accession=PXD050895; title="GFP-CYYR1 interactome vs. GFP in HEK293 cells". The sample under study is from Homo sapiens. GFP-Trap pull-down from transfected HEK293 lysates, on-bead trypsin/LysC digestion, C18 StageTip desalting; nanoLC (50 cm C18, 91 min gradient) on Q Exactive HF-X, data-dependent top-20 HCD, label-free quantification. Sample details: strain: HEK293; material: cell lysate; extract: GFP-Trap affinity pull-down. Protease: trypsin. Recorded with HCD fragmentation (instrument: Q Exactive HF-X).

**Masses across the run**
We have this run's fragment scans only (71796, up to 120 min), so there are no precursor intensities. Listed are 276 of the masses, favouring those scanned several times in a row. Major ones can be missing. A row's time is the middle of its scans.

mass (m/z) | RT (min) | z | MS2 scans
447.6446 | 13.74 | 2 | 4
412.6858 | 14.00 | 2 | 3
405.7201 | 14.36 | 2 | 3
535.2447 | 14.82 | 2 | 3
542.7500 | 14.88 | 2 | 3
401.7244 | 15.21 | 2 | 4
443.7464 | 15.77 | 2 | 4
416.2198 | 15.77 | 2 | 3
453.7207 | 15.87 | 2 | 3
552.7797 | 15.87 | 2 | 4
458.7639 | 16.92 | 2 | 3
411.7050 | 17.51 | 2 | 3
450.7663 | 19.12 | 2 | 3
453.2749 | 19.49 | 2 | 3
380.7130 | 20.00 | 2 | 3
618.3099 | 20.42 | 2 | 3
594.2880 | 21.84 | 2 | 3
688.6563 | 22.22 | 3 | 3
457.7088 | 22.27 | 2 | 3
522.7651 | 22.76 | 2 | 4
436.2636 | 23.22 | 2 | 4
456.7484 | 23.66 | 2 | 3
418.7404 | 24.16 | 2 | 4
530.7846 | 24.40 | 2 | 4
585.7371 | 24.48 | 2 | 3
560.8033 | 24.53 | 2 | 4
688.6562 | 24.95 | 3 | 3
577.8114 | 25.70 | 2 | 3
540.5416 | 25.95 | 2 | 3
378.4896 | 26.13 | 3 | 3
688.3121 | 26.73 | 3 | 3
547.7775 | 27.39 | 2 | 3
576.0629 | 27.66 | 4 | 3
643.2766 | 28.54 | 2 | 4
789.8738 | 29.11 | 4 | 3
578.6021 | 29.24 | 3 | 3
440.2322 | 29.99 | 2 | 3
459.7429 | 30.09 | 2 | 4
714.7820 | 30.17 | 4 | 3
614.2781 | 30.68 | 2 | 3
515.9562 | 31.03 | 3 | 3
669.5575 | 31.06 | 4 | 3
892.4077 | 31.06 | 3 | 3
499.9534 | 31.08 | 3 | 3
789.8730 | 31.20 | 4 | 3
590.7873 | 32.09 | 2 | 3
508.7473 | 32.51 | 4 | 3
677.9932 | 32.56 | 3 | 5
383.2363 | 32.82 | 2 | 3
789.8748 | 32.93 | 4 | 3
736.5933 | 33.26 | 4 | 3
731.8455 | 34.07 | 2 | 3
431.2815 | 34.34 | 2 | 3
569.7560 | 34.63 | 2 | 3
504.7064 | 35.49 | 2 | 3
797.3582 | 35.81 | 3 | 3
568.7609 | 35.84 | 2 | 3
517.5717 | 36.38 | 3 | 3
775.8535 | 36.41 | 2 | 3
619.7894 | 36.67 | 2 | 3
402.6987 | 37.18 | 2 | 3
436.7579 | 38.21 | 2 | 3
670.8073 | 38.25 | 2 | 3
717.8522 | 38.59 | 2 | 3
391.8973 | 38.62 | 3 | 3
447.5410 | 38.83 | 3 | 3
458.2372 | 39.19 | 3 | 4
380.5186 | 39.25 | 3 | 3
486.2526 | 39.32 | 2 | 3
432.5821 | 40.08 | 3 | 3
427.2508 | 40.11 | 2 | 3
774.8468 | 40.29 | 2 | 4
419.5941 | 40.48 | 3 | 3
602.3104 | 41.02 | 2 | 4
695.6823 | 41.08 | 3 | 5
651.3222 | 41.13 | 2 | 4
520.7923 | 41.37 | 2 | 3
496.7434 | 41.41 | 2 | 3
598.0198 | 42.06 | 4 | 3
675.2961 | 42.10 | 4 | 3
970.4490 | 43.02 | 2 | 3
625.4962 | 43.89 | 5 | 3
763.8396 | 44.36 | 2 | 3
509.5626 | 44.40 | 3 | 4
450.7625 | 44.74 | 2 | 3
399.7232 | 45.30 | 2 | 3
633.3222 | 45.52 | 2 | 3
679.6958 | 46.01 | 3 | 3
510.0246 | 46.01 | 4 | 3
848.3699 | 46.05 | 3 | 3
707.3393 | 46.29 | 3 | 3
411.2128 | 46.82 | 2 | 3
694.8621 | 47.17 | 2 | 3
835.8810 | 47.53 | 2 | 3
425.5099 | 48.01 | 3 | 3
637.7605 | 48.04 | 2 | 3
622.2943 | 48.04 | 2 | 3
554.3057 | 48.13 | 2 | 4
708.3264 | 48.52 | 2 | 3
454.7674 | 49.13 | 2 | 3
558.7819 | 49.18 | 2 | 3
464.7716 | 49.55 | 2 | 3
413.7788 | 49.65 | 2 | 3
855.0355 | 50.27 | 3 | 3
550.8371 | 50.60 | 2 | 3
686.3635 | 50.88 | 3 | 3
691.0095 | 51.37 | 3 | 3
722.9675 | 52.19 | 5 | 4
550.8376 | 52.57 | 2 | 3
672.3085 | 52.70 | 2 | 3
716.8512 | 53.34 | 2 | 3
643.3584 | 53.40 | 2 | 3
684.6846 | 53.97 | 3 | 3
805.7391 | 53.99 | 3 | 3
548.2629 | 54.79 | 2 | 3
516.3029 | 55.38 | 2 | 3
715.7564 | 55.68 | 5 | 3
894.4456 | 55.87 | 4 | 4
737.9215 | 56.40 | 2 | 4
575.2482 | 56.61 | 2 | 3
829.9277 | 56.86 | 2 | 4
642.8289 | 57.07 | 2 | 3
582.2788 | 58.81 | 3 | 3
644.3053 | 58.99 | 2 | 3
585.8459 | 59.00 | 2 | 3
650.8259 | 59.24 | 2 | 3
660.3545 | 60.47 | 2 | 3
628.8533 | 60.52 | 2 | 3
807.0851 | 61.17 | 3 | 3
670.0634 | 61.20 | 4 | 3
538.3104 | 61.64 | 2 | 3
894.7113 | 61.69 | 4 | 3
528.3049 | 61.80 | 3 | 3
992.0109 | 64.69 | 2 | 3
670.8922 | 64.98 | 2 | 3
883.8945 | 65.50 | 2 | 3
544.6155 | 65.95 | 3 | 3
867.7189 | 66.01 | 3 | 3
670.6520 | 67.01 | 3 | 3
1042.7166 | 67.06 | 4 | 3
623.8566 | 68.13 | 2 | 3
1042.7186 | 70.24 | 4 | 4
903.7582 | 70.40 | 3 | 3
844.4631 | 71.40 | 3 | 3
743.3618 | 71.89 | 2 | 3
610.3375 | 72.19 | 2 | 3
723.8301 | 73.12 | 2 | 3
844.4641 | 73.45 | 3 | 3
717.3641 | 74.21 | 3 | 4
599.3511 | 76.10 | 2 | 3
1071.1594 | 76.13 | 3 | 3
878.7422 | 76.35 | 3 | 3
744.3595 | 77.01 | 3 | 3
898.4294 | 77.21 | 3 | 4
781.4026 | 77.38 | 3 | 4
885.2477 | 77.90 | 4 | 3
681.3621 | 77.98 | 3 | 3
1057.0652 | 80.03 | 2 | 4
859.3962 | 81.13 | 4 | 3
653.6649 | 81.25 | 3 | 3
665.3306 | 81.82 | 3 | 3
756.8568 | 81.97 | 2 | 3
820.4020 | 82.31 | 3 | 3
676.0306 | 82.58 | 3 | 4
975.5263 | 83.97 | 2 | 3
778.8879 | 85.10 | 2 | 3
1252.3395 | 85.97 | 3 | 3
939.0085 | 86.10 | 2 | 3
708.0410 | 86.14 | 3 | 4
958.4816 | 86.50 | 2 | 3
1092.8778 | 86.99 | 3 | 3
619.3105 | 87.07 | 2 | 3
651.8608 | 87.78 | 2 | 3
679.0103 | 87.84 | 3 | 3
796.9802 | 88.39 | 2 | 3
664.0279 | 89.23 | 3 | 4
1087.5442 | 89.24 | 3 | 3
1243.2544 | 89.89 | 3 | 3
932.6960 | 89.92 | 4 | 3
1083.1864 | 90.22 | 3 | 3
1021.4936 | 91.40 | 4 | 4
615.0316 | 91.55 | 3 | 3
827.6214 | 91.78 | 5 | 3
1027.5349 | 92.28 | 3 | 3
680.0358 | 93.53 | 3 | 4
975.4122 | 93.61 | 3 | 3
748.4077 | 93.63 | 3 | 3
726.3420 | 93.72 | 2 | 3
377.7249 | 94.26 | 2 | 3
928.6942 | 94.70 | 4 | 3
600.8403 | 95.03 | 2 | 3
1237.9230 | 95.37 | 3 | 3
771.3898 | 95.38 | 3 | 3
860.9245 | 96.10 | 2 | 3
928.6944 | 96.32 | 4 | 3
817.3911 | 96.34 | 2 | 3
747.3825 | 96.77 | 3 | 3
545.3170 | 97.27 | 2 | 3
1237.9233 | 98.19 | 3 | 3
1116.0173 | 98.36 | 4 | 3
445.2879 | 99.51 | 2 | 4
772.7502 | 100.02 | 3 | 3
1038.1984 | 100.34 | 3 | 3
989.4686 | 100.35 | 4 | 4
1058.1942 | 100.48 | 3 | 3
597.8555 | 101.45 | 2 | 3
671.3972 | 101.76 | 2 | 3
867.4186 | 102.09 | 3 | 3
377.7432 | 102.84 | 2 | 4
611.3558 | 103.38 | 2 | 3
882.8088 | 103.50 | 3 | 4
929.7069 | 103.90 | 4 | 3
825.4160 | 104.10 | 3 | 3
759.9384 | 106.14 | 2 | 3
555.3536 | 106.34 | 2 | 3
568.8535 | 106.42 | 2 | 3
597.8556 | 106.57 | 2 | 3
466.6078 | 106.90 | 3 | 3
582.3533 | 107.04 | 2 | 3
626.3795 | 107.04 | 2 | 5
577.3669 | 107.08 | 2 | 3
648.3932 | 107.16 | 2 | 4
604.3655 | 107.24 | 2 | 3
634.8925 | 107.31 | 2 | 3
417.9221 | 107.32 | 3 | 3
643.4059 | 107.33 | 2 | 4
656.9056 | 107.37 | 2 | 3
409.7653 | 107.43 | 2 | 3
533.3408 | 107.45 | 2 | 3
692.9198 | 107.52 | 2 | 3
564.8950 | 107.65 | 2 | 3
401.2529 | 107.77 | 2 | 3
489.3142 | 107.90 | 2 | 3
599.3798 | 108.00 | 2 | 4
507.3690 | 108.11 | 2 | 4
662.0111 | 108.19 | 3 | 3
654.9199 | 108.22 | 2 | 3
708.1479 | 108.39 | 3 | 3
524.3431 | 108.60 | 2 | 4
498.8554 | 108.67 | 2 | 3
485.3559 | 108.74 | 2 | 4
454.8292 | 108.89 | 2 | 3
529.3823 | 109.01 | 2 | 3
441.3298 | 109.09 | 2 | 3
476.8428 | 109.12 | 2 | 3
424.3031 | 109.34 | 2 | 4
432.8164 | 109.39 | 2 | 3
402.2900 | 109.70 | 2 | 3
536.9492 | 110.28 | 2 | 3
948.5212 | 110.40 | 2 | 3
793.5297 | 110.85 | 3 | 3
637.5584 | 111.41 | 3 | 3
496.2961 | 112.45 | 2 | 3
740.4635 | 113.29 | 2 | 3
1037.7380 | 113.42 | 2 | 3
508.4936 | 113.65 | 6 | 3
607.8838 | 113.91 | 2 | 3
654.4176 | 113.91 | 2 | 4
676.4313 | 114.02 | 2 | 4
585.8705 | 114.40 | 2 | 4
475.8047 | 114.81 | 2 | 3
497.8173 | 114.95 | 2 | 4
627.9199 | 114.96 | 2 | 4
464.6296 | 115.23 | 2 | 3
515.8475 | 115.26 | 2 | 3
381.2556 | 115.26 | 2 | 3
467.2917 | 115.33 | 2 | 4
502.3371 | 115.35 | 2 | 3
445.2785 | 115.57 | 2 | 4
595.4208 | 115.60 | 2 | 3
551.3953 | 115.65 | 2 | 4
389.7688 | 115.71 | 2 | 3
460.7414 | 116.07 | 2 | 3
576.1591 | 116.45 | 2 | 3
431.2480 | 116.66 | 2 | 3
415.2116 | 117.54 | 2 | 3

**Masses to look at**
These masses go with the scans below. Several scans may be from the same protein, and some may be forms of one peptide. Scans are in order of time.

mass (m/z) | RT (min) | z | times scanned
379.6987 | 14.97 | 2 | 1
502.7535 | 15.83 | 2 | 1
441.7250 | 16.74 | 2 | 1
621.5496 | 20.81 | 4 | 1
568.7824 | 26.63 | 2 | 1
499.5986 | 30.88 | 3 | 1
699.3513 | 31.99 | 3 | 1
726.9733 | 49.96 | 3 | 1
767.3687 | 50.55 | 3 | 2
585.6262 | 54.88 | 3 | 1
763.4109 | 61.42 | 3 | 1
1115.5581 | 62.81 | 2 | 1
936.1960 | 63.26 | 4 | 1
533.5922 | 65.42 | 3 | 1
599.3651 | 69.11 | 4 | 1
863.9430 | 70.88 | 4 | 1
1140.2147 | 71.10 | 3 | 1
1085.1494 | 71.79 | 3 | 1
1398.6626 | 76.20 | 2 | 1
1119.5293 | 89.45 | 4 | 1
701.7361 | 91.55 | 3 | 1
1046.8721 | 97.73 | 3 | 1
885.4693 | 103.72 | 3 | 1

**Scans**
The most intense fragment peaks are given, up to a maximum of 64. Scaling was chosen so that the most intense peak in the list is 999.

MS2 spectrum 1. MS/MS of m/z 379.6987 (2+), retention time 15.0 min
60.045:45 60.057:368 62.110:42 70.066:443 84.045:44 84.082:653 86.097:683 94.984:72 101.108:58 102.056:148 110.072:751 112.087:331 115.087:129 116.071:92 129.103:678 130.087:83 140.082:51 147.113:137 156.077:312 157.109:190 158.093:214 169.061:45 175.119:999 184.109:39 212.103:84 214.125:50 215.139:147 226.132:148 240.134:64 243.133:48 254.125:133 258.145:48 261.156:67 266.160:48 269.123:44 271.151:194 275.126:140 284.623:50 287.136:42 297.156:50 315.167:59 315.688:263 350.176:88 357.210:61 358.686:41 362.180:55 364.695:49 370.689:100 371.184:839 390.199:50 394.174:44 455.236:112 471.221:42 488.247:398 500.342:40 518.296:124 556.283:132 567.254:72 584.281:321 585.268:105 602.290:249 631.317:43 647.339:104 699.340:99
Sequences that fit:
1. RGGSPER (probable, 85%)
Source protein: Membrane-associated guanylate kinase, WW and PDZ domain-containing protein 1 (MAGI1, Q96QZ7)
Annotated peaks:
175.12: y1
488.25: y4
602.29: y6
271.15: b3
455.24: b5
584.28: b6
157.11: y1-H2O
158.09: y1-NH3
287.14: y2-NH3
471.22: y4-NH3
585.27: y6-NH3
254.13: b3-NH3
567.25: b6-NH3
556.28: a6
371.18: p-NH3(2+)
60.05: imm. S
70.07: imm. P
84.05: imm. E-H2O
102.06: imm. E
112.09: imm. R-NH3

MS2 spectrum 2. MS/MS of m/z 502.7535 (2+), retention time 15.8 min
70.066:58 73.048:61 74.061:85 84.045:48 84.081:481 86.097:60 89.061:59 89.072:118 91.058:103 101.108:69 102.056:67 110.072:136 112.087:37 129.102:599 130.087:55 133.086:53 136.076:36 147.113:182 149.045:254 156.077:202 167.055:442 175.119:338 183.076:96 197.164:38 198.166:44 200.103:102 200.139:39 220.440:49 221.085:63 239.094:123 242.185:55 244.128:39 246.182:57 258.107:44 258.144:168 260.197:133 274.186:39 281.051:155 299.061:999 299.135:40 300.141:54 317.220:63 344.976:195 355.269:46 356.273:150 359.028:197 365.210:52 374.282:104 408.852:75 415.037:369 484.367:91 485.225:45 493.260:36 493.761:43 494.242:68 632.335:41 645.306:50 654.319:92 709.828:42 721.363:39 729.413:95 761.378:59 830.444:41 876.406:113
Sequences that fit:
1. KDELQSER (probable, 90%)
Source protein: Structural maintenance of chromosomes protein 3 (SMC3, Q9UQE7)
Annotated peaks:
175.12: y1
632.34: y5
761.38: y6
876.41: y7
244.13: b2
101.11: a1
494.24: p-NH3(2+)
84.05: imm. E-H2O
84.08: imm. K-NH3
86.10: imm. L/I
102.06: imm. E
112.09: imm. R-NH3

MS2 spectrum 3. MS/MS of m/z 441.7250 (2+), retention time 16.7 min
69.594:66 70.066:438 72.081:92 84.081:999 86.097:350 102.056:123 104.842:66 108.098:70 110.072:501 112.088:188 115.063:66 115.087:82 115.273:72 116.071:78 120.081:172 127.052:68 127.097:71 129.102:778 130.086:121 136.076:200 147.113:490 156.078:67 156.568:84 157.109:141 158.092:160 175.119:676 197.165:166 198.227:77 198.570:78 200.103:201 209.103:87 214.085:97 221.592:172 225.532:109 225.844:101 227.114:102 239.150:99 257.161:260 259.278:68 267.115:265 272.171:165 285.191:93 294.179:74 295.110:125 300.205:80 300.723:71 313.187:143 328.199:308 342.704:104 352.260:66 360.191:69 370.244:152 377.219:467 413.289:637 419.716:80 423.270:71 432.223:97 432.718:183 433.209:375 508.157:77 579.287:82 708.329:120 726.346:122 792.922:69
Sequences that fit:
1. RSTSFER (possible, 55%)
Source protein: Band 4.1-like protein 5 (EPB41L5, Q9HCM4), if the peptide is right
Annotated peaks:
175.12: y1
726.35: y6
432.22: b4
579.29: b5
708.33: b6
157.11: y1-H2O
158.09: y1-NH3
227.11: b2-NH3
432.72: p-H2O(2+)
433.21: p-NH3(2+)
102.06: imm. E
112.09: imm. R-NH3
120.08: imm. F

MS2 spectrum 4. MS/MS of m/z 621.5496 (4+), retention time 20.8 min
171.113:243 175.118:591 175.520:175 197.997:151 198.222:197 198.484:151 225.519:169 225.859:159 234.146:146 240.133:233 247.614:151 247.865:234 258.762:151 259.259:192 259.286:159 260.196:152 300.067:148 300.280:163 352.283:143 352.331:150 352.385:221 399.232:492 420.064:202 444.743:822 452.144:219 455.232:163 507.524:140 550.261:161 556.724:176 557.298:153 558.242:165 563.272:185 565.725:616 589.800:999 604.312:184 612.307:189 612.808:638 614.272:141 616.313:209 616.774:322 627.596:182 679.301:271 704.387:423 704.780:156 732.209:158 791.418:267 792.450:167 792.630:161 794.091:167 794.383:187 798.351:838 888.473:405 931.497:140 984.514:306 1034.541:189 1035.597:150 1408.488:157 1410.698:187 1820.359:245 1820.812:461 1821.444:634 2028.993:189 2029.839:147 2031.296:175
Sequences that fit:
1. VAMNKEHHNGNFTDPSSVNEKK (possible, 60%)
Source protein: Vacuole membrane protein 1 (VMP1, Q96GC9), if the peptide is right
Annotated peaks:
704.39: y6
791.42: y7
888.47: y8
444.74: y8(2+)
171.11: b2
616.77: b11(2+)
798.35: b14(2+)

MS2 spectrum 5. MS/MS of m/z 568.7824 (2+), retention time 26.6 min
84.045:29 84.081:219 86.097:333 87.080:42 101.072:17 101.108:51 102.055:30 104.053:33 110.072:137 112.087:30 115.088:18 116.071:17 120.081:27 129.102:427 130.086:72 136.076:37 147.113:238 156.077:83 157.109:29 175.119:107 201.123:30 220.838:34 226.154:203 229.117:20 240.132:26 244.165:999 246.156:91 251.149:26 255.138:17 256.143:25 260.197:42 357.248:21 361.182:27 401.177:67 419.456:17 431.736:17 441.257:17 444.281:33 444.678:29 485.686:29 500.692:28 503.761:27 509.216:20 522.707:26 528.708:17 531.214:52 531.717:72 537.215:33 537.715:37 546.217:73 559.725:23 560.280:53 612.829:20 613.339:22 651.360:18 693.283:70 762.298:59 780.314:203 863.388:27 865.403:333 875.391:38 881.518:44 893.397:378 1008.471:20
Sequences that fit:
1. REDYESLPK (confident, 99%)
Source protein: Deoxynucleoside triphosphate triphosphohydrolase SAMHD1 (SAMHD1, Q9Y3Z3)
Annotated peaks:
147.11: y1
244.17: y2
357.25: y3
444.28: y4
401.18: b3
693.28: b5
780.31: b6
893.40: b7
129.10: y1-H2O
130.09: y1-NH3
226.15: y2-H2O
762.30: b6-H2O
875.39: b7-H2O
865.40: a7
201.12: internal SL
84.05: imm. E-H2O
84.08: imm. K-NH3
86.10: imm. L/I
101.11: imm. K
102.06: imm. E
112.09: imm. R-NH3
136.08: imm. Y

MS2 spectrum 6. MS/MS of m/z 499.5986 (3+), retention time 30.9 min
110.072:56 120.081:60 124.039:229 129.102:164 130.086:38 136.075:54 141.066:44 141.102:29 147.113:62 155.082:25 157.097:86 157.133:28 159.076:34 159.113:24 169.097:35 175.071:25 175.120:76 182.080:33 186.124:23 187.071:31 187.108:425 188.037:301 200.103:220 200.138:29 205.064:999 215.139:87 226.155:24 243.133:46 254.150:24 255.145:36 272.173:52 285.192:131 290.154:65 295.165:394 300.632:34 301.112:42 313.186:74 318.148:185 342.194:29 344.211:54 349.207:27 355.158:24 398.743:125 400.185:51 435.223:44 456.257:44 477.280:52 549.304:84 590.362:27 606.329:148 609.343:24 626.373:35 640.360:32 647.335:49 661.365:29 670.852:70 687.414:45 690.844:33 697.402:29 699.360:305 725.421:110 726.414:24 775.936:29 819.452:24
Sequences that fit:
1. VGENVSDVAPTRPR (confident, 99%)
Source protein: Gamma-tubulin complex component 6 (TUBGCP6, Q96RT7)
Annotated peaks:
175.12: y1
272.17: y2
626.37: y5
697.40: y6
349.21: y6(2+)
398.74: y7(2+)
456.26: y8(2+)
549.30: y10(2+)
606.33: y11(2+)
670.85: y12(2+)
699.36: y13(2+)
157.10: b2
400.19: b4
255.15: y2-NH3
609.34: y5-NH3
690.84: y13-NH3(2+)
129.10: a2
301.11: internal GEN

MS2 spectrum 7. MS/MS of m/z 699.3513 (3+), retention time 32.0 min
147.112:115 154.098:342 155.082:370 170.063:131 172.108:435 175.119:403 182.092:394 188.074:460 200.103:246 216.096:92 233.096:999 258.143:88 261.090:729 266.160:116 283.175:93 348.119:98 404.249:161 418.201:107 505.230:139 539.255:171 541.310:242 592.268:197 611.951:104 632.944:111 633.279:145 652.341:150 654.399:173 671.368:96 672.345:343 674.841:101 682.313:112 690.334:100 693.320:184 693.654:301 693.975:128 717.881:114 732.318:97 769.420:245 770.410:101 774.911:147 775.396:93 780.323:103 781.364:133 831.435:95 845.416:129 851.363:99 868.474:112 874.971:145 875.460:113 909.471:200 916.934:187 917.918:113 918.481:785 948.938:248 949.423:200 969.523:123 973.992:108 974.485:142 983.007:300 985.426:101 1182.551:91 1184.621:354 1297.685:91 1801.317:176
Sequences that fit:
1. MESSINHISQTVDIHKEK (confident, 99%)
Source protein: Abl interactor 1 (ABI1, Q8IZP0) (or a close relative)
Annotated peaks:
147.11: y1
404.25: y3
541.31: y4
654.40: y5
769.42: y6
868.47: y7
969.52: y8
1184.62: y10
717.88: y12(2+)
774.91: y13(2+)
831.44: y14(2+)
874.97: y15(2+)
918.48: y16(2+)
983.01: y17(2+)
261.09: b2
348.12: b3
258.14: y2-H2O
909.47: y16-H2O(2+)
973.99: y17-H2O(2+)
974.49: y17-NH3(2+)
233.10: a2
216.10: internal SQ
266.16: internal HK

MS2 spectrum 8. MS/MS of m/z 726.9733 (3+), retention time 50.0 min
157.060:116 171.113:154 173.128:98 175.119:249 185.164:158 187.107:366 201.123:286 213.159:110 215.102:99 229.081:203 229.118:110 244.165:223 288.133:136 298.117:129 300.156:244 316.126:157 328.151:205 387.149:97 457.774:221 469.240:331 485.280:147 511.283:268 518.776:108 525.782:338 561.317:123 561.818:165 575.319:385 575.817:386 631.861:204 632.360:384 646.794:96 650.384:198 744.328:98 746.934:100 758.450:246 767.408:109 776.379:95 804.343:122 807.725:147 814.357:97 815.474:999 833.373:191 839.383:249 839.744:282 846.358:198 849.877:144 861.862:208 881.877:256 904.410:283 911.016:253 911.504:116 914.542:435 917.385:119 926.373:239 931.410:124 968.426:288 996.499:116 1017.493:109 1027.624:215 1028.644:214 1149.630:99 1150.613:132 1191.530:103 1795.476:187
Sequences that fit:
1. [+42.0106]-ADVEDGEETCALASHSGSSGSK (probable, 90%)
Source protein: RING-box protein 2 (RNF7, Q9UBF6)
Annotated peaks:
833.37: y9
904.41: y10
1017.49: y11
1191.53: y13
646.79: y14(2+)
804.34: y17(2+)
861.86: y18(2+)
926.37: y19(2+)
229.08: b2
328.15: b3
917.39: y19-H2O(2+)
300.16: a3
Likely also present: LDKSQIHDIVLVGGSTRIPK (3+, m/z 726.09): b2 229.12, y2 244.17, y7 758.45, y8 815.47, y9 914.54, y10 1027.62

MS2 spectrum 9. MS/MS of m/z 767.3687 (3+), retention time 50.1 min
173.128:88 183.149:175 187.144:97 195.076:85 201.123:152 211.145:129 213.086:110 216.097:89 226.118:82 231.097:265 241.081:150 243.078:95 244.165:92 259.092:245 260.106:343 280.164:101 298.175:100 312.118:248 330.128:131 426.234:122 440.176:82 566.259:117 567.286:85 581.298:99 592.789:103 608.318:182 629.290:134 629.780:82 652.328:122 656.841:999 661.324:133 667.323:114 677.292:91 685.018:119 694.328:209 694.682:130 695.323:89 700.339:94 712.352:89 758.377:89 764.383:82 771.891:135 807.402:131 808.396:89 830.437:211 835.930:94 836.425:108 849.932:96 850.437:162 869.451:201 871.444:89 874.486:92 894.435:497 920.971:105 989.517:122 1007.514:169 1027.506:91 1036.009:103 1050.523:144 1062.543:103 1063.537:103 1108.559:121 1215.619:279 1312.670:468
Sequences that fit:
1. MQTDKPFDQTTISLQM[+15.9949]GTNK (probable, 90%)
Source protein: Calponin-3 (CNN3, Q15417)
Annotated peaks:
566.26: y5
807.40: y7
894.44: y8
1007.51: y9
1108.56: y10
260.11: b2
677.29: y6-NH3
830.44: y8-CH4SO
989.52: y9-H2O
243.08: b2-NH3
695.32: b12-NH3(2+)

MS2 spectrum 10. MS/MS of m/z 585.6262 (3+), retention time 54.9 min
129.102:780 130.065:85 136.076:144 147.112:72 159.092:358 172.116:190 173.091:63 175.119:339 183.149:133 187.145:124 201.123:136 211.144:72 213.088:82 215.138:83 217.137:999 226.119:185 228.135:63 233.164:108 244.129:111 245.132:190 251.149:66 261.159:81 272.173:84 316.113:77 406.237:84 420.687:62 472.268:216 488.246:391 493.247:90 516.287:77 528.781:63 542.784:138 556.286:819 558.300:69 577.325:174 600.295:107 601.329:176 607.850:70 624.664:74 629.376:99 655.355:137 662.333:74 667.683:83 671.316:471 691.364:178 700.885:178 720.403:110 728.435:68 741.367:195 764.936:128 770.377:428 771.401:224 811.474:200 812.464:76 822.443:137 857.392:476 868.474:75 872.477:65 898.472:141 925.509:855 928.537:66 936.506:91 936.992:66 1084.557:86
Sequences that fit:
1. RNGIDVDKWDYFAR (confident, 99%)
Source protein: Deoxynucleoside triphosphate triphosphohydrolase SAMHD1 (SAMHD1, Q9Y3Z3)
Annotated peaks:
175.12: y1
671.32: y5
857.39: y6
493.25: y7(2+)
556.29: b5
655.36: b6
770.38: b7
898.47: b8
1084.56: b9
542.78: b9(2+)
600.30: b10(2+)
420.69: y6-NH3(2+)
136.08: imm. Y
159.09: imm. W
Likely also present: MIGGPILPSER (2+, m/z 585.32): b2 245.13, y4 488.25, y5 601.33, y7 811.47, y9 925.51

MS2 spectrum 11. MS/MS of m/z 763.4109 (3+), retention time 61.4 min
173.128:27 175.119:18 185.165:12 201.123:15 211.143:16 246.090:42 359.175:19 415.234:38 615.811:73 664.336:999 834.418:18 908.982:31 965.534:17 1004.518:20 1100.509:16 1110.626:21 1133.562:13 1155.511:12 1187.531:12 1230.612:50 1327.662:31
Sequences that fit:
1. MNILGSQSPLHPSTLSTVIHR (probable, 90%)
Source protein: Growth factor receptor-bound protein 10 (GRB10, Q13322)
Annotated peaks:
175.12: y1
1110.63: y10
908.98: y17(2+)
965.53: y18(2+)
246.09: b2
359.18: b3
Likely also present: SIPPEGLAQSELMR (2+, m/z 764.39): b2 201.12, y7 834.42, y9 1004.52, y10 1133.56, y11 1230.61, y12 1327.66

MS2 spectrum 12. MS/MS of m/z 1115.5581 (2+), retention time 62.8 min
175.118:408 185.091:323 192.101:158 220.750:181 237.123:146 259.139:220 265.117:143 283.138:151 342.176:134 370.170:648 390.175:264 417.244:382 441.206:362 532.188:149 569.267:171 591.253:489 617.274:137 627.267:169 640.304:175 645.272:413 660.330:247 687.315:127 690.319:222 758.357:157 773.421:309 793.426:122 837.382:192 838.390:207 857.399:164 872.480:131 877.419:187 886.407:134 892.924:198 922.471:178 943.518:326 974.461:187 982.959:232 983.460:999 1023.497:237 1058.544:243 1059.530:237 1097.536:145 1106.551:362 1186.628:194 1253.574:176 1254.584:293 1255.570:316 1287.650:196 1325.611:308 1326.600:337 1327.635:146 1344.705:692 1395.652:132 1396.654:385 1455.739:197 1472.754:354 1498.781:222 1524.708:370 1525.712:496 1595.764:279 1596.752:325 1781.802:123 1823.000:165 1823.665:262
Sequences that fit:
1. IASDEEIQGTKDAVIQDLER (confident, 99%)
Source protein: Palladin (PALLD, Q8WX93)
Annotated peaks:
175.12: y1
417.24: y3
660.33: y5
872.48: y7
943.52: y8
1058.54: y9
1186.63: y10
1344.71: y12
1472.75: y13
793.43: y14(2+)
922.47: y16(2+)
1023.50: y18(2+)
645.27: b6
758.36: b7
886.41: b8
1455.74: y13-NH3
617.27: a6
1106.55: p-H2O(2+)
Likely also present: YTPSGQAGAAASESLFVSNHAY (2+, m/z 1114.51): b2 265.12, y3 390.18, y5 591.25, y6 690.32, y7 837.38, y11 1253.57, y13 1395.65

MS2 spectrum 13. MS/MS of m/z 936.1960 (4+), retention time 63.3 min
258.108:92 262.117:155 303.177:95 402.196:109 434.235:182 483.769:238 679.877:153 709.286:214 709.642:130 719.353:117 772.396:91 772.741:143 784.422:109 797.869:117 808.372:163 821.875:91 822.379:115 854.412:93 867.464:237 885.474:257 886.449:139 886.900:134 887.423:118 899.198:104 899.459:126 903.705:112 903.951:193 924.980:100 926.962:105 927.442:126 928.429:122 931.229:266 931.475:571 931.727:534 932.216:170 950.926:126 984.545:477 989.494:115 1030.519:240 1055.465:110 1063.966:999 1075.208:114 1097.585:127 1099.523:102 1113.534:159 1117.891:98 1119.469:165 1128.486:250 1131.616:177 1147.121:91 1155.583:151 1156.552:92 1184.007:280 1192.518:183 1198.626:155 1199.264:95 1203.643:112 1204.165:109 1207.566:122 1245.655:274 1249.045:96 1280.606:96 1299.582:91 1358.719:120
Sequences that fit:
1. RLLGADSATVFNIQEPEEETANQEYKVSSCEQR (probable, 90%)
Source protein: Palladin (PALLD, Q8WX93)
Annotated peaks:
303.18: y2
709.29: y6
808.37: y7
1099.52: y9
821.88: y14(2+)
950.93: y16(2+)
1063.97: y18(2+)
709.64: y18(3+)
1128.49: y19(2+)
1192.52: y20(2+)
1249.05: y21(2+)
784.42: b8
885.47: b9
984.55: b10
1131.62: b11
1245.66: b12
1358.72: b13
679.88: b13(2+)
1055.47: y18-NH3(2+)
1119.47: y19-H2O(2+)
1184.01: y20-NH3(2+)
867.46: b9-H2O
434.24: b9-H2O(2+)
483.77: b10-H2O(2+)
258.11: internal QE
262.12: internal FN
822.38: y14(2+) M+1

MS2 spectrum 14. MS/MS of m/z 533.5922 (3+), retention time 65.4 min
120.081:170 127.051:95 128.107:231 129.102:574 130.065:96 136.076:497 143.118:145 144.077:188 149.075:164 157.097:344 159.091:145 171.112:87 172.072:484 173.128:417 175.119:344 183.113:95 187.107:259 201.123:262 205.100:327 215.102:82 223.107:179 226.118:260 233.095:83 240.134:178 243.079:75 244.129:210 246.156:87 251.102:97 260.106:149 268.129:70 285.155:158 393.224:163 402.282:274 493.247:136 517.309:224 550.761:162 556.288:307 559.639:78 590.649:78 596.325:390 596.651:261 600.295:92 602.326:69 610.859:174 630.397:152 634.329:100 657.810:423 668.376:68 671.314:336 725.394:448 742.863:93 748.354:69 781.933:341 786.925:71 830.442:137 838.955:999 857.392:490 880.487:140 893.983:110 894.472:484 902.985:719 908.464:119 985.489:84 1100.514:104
Relative to scan 10, this peptide measures about 156.10 Da lighter. Shared peaks include that scan's y1, y5, y6 and y7(2+).
Sequences that fit:
1. NGIDVDKWDYFAR (confident, 99%)
Source protein: Deoxynucleoside triphosphate triphosphohydrolase SAMHD1 (SAMHD1, Q9Y3Z3)
Annotated peaks:
175.12: y1
246.16: y2
393.22: y3
556.29: y4
671.31: y5
857.39: y6
985.49: y7
493.25: y7(2+)
1100.51: y8
550.76: y8(2+)
600.30: y9(2+)
657.81: y10(2+)
742.86: y12(2+)
172.07: b2
285.16: b3
268.13: b3-NH3
144.08: a2
120.08: imm. F
136.08: imm. Y
159.09: imm. W

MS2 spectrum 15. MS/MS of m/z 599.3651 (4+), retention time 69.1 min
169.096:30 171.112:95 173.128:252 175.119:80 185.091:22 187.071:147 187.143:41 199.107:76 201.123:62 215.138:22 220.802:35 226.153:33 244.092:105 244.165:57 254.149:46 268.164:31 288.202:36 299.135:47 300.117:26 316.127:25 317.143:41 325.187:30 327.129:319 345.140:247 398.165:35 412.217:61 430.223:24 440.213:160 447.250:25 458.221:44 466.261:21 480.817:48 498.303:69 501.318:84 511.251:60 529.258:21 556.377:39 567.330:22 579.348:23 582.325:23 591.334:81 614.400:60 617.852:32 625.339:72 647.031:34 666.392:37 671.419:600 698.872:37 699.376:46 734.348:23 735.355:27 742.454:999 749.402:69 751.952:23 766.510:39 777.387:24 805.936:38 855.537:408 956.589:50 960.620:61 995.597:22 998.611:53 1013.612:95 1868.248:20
Sequences that fit:
1. SLPTPAVLLSPTKEPPPLLAKPK (probable, 90%)
Source protein: Palladin (PALLD, Q8WX93)
Annotated peaks:
244.17: y2
556.38: y5
766.51: y7
960.62: y9
480.82: y9(2+)
751.95: y14(2+)
998.61: y19(2+)
201.12: b2
666.39: b7
226.15: y2-H2O
173.13: a2

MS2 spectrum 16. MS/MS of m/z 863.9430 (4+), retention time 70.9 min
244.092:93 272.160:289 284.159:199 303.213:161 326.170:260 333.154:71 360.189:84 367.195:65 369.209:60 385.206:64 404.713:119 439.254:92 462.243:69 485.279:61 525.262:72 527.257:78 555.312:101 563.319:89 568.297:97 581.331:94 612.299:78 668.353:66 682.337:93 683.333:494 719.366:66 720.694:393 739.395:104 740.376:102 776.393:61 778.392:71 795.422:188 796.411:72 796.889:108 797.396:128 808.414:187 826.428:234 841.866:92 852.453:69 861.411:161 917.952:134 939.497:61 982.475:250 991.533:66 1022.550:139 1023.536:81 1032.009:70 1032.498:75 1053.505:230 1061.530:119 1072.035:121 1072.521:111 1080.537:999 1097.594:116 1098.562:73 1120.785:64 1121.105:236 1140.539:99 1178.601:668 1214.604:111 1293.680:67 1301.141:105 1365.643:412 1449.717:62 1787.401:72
Sequences that fit:
1. SALPVSPSISSAPVPVEIENLPQSPGTDQHDRK (confident, 99%)
Source protein: Band 4.1-like protein 5 (EPB41L5, Q9HCM4)
Annotated peaks:
303.21: y2
1053.51: y9
527.26: y9(2+)
1140.54: y10
1365.64: y12
683.33: y12(2+)
796.89: y14(2+)
861.41: y15(2+)
917.95: y16(2+)
612.30: y16(3+)
982.48: y17(2+)
1032.01: y18(2+)
1080.54: y19(2+)
720.69: y19(3+)
1178.60: y21(2+)
1301.14: y24(2+)
1449.72: y27(2+)
272.16: b3
369.21: b4
555.31: b6
739.40: b8
939.50: b10
1097.59: b12
1293.68: b14
1072.04: y19-NH3(2+)
244.09: internal EN
284.16: internal PVS
326.17: internal PVE
385.21: internal SPSI
439.25: internal PVEI
568.30: internal PVEIE
581.33: internal PVSPSI
682.34: internal PVEIEN
797.40: y14(2+) M+1

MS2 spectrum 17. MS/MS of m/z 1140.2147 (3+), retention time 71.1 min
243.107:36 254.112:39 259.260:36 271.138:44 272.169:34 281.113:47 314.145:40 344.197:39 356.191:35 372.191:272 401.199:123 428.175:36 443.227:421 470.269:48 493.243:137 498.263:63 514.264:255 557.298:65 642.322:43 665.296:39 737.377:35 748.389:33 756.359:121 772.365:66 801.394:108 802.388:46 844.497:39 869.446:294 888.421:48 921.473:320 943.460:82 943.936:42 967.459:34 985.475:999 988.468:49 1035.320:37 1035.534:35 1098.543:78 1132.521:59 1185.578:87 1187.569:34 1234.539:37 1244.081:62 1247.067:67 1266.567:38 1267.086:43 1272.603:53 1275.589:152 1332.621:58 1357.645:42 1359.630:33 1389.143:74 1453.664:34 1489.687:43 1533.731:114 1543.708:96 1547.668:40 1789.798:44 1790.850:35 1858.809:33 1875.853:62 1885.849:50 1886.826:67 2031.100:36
Sequences that fit:
1. [-17.0265]-QFIAAQNLGPASGHGTPASSPSSSSLPSPM[+15.9949]SPTPR (confident, 99%)
Source protein: Palladin (PALLD, Q8WX93)
Annotated peaks:
272.17: y2
470.27: y4
557.30: y5
801.39: y7
401.20: y7(2+)
888.42: y8
985.48: y9
493.24: y9(2+)
1098.54: y10
1185.58: y11
1272.60: y12
1359.63: y13
1543.71: y15
772.37: y15(2+)
1885.85: y19
943.46: y19(2+)
1247.07: y26(2+)
1275.59: y27(2+)
1389.14: y29(2+)
372.19: b3
443.23: b4
514.26: b5
642.32: b6
756.36: b7
869.45: b8
1533.73: b16
1875.85: b20
356.19: y3-NH3
921.47: y9-CH4SO
967.46: y9-H2O
1266.57: y27-H2O(2+)
1267.09: y27-NH3(2+)
1357.65: b14-H2O
344.20: a3
243.11: internal QN
271.14: internal AAQ
314.15: internal AQN

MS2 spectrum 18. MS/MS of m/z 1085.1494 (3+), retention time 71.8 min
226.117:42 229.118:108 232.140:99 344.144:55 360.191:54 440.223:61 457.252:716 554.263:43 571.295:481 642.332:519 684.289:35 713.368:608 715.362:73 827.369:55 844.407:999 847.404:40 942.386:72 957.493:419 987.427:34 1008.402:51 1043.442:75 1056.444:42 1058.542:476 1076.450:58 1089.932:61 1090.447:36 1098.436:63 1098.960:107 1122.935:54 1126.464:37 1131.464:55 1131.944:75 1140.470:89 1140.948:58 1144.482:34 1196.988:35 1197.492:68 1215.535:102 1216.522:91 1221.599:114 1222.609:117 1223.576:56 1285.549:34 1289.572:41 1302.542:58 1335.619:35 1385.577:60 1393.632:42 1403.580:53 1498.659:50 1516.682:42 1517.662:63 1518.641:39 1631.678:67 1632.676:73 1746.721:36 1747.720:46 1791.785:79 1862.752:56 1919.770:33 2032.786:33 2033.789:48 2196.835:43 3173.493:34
Sequences that fit:
1. DLDGTCSLHTTASTLDDDGNYTIMAANPQGR (confident, 99%)
Source protein: Palladin (PALLD, Q8WX93)
Annotated peaks:
232.14: y2
457.25: y4
571.30: y5
642.33: y6
713.37: y7
844.41: y8
957.49: y9
1058.54: y10
1221.60: y11
229.12: b2
344.14: b3
942.39: b9
1043.44: b10
1144.48: b11
1215.54: b12
1302.54: b13
1516.68: b15
1746.72: b17
1098.44: b21(2+)
440.22: y4-NH3
554.26: y5-NH3
827.37: y8-NH3
1216.52: y23-NH3(2+)
1126.46: b11-H2O
1385.58: b14-H2O
1498.66: b15-H2O
1008.40: b20-NH3(2+)
1089.93: b21-NH3(2+)
1140.47: b22-NH3(2+)
1196.99: b23-NH3(2+)
226.12: internal PQ
1197.49: b23-NH3(2+) M+1
1222.61: y11 M+1
1747.72: b17 M+1

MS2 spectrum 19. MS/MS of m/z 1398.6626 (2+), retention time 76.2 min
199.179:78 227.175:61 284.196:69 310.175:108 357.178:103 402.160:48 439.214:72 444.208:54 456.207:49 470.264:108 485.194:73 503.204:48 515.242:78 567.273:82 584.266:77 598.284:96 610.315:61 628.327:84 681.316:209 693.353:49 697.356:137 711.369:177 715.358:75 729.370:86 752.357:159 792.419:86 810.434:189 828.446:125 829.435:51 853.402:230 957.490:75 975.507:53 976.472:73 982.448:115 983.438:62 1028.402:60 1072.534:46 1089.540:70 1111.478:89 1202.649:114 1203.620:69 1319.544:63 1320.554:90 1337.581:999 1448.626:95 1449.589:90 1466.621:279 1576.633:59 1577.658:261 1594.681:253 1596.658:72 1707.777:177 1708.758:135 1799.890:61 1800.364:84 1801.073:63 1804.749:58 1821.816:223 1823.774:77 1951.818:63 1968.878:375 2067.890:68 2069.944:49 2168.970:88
Sequences that fit:
1. LLGADSATVFNIQEPEEETANQEYK (confident, 99%)
Source protein: Palladin (PALLD, Q8WX93)
Annotated peaks:
310.18: y2
439.21: y3
567.27: y4
681.32: y5
752.36: y6
853.40: y7
982.45: y8
1111.48: y9
1337.58: y11
1466.62: y12
1594.68: y13
1707.78: y14
1821.82: y15
1968.88: y16
2168.97: y18
227.18: b2
284.20: b3
470.26: b5
628.33: b7
729.37: b8
828.45: b9
975.51: b10
1089.54: b11
1202.65: b12
1320.55: y11-NH3
1448.63: y12-H2O
1449.59: y12-NH3
1577.66: y13-NH3
1951.82: y16-NH3
610.32: b7-H2O
711.37: b8-H2O
810.43: b9-H2O
957.49: b10-H2O
1072.53: b11-NH3
199.18: a2
357.18: internal LGAD

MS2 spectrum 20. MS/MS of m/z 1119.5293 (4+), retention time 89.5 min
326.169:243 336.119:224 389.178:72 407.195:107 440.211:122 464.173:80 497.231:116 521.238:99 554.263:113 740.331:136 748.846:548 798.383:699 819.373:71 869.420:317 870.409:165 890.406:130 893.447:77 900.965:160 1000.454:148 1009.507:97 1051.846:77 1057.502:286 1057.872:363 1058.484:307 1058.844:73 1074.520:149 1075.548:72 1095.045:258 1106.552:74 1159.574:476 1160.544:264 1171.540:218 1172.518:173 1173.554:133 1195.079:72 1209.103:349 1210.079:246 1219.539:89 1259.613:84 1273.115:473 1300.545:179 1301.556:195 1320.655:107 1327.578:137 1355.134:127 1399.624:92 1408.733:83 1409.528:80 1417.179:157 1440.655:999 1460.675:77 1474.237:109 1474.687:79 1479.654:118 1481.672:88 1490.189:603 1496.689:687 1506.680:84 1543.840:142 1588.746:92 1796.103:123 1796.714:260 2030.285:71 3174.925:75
Sequences that fit:
1. LISEIEYRLERSPVDESGDEVQYGDVPVENGMAPFFEMK (probable, 90%)
Source protein: Palladin (PALLD, Q8WX93)
Annotated peaks:
407.20: y3
554.26: y4
798.38: y6
869.42: y7
1000.45: y8
1057.50: y9
1171.54: y10
1300.55: y11
1399.62: y12
1496.69: y13
748.85: y13(2+)
900.97: b15(2+)
1095.05: b19(2+)
1159.57: b20(2+)
1209.10: b21(2+)
1273.12: b22(2+)
1440.66: b25(2+)
1490.19: b26(2+)
389.18: y3-H2O
1479.65: y13-NH3
740.33: y13-NH3(2+)
1481.67: b26-NH3(2+)
326.17: internal PVE
336.12: internal YGD
440.21: internal PVEN
464.17: internal QYGD
497.23: internal PVENG
521.24: internal PFFE
1301.56: y11 M+1

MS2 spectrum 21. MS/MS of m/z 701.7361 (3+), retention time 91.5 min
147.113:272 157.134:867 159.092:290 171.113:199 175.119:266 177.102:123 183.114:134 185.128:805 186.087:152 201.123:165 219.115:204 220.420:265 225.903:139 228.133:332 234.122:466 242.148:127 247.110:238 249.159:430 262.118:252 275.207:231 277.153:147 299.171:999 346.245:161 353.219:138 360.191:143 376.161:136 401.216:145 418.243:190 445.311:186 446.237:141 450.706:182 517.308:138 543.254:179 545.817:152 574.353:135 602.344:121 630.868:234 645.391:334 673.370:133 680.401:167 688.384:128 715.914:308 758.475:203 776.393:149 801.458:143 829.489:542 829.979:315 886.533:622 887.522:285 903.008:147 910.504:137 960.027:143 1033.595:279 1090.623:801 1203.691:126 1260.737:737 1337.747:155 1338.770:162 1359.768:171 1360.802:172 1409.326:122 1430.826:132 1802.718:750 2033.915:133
Sequences that fit:
1. LANFGGLAVGLGFGALAEVAKK (confident, 99%)
Source protein: Atypical kinase COQ8A, mitochondrial (COQ8A, Q8NI60)
Annotated peaks:
147.11: y1
275.21: y2
346.25: y3
445.31: y4
574.35: y5
645.39: y6
758.48: y7
886.53: y9
1033.60: y10
517.31: y10(2+)
1090.62: y11
545.82: y11(2+)
1203.69: y12
1260.74: y13
630.87: y13(2+)
680.40: y14(2+)
1430.83: y15
715.91: y15(2+)
829.49: y18(2+)
903.01: y19(2+)
602.34: y19(3+)
960.03: y20(2+)
185.13: b2
299.17: b3
446.24: b4
673.37: b7
543.25: b6-NH3
157.13: a2
418.24: a4
171.11: internal GL
186.09: internal AN
228.13: internal GGL
234.12: internal NF-CO
242.15: internal GLA
262.12: internal NF
376.16: internal NFGG

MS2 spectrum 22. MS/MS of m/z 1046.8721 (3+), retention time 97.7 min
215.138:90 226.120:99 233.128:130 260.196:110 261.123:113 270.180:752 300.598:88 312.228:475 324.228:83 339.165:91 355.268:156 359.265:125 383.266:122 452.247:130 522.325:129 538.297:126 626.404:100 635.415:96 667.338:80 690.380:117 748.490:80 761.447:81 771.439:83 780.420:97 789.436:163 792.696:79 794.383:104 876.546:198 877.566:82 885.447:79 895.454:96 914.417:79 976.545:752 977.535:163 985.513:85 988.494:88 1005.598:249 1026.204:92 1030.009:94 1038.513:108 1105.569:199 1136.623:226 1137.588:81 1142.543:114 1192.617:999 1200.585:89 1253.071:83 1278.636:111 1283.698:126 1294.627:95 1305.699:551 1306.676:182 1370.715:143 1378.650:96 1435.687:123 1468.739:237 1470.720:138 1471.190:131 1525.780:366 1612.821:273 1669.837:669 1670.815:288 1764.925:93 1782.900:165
Sequences that fit:
1. VVAIYDYTKDKDDELSFMEGAIIYVIK (confident, 99%)
Source protein: Abl interactor 1 (ABI1, Q8IZP0)
Annotated peaks:
260.20: y2
359.27: y3
522.33: y4
635.42: y5
748.49: y6
876.55: y8
1005.60: y9
1136.62: y10
1283.70: y11
1370.72: y12
1378.65: y23(2+)
1470.72: y25(2+)
270.18: b3
383.27: b4
355.27: a4
Likely also present: VLVLGSGYISEPVLEYLSR (2+, m/z 1047.58): b3 312.23, y4 538.30, y5 667.34, y6 780.42, y8 976.55, y10 1192.62, y11 1305.70, y13 1525.78, y15 1669.84

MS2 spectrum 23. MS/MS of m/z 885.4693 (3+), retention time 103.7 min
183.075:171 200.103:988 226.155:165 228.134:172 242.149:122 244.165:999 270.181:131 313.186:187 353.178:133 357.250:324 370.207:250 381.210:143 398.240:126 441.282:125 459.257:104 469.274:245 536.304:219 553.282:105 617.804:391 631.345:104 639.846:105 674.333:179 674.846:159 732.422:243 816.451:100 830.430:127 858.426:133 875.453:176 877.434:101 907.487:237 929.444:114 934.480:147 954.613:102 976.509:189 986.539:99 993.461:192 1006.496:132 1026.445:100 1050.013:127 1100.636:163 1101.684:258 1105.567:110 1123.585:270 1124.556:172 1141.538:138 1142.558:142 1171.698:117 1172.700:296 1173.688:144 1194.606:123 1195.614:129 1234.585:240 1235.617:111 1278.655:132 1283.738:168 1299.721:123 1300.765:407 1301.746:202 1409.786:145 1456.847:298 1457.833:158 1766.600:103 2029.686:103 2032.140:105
Sequences that fit:
1. NNPVHTLTEVELLAFTSCLLSQPK (probable, 90%)
Source protein: Tetratricopeptide repeat protein 27 (TTC27, Q6P3X3)
Annotated peaks:
244.17: y2
459.26: y4
875.45: y8
976.51: y9
1123.59: y10
1194.61: y11
1006.50: b9
1105.57: b10
553.28: b10(2+)
1234.59: b11
617.80: b11(2+)
226.16: y2-H2O
858.43: y8-NH3
816.45: y15-NH3(2+)
1195.61: y11 M+1

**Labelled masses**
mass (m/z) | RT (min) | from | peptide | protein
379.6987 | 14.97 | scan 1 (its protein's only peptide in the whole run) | RGGSPER | MAGI1 (rests on one peptide)
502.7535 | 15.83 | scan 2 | KDELQSER | SMC3
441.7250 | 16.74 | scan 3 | RSTSFER (uncertain) | EPB41L5, if the peptide is right
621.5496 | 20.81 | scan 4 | VAMNKEHHNGNFTDPSSVNEKK (uncertain) | VMP1, if the peptide is right
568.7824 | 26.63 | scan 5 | REDYESLPK | SAMHD1
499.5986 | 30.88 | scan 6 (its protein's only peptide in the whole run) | VGENVSDVAPTRPR | TUBGCP6 (rests on one peptide)
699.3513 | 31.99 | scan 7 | MESSINHISQTVDIHKEK | ABI1 (or a close relative)
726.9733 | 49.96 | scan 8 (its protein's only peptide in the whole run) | [+42.0106]-ADVEDGEETCALASHSGSSGSK | RNF7 (rests on one peptide)
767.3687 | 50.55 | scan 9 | MQTDKPFDQTTISLQM[+15.9949]GTNK | CNN3
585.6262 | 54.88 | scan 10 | RNGIDVDKWDYFAR | SAMHD1
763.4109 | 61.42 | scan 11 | MNILGSQSPLHPSTLSTVIHR | GRB10
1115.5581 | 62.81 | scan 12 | IASDEEIQGTKDAVIQDLER | PALLD
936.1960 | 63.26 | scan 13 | RLLGADSATVFNIQEPEEETANQEYKVSSCEQR | PALLD
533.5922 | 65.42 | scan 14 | NGIDVDKWDYFAR | SAMHD1
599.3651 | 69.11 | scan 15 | SLPTPAVLLSPTKEPPPLLAKPK | PALLD
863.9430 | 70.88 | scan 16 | SALPVSPSISSAPVPVEIENLPQSPGTDQHDRK | EPB41L5
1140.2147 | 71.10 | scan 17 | [-17.0265]-QFIAAQNLGPASGHGTPASSPSSSSLPSPM[+15.9949]SPTPR | PALLD
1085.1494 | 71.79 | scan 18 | DLDGTCSLHTTASTLDDDGNYTIMAANPQGR | PALLD
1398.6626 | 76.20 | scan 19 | LLGADSATVFNIQEPEEETANQEYK | PALLD
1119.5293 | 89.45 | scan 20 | LISEIEYRLERSPVDESGDEVQYGDVPVENGMAPFFEMK | PALLD
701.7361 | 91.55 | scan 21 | LANFGGLAVGLGFGALAEVAKK | COQ8A
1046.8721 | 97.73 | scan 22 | VVAIYDYTKDKDDELSFMEGAIIYVIK | ABI1
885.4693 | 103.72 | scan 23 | NNPVHTLTEVELLAFTSCLLSQPK | TTC27

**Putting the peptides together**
- Scans 5, 10 and 14: 3 peptides of Deoxynucleoside triphosphate triphosphohydrolase SAMHD1 (SAMHD1, Q9Y3Z3). These scans cover residues 305-318 and 470-478 of its 626 residues.
- Scans 7 and 22: 2 peptides of Abl interactor 1 (ABI1, Q8IZP0). These scans cover residues 86-103 and 451-477 of its 508 residues. 1 of the peptides could also come from a close relative.
- Scans 12, 13, 15, 17, 18, 19 and 20: 7 peptides of Palladin (PALLD, Q8WX93). These scans cover residues 632-654, 736-770, 891-910, 935-1006 and 1053-1083 of its 1383 residues.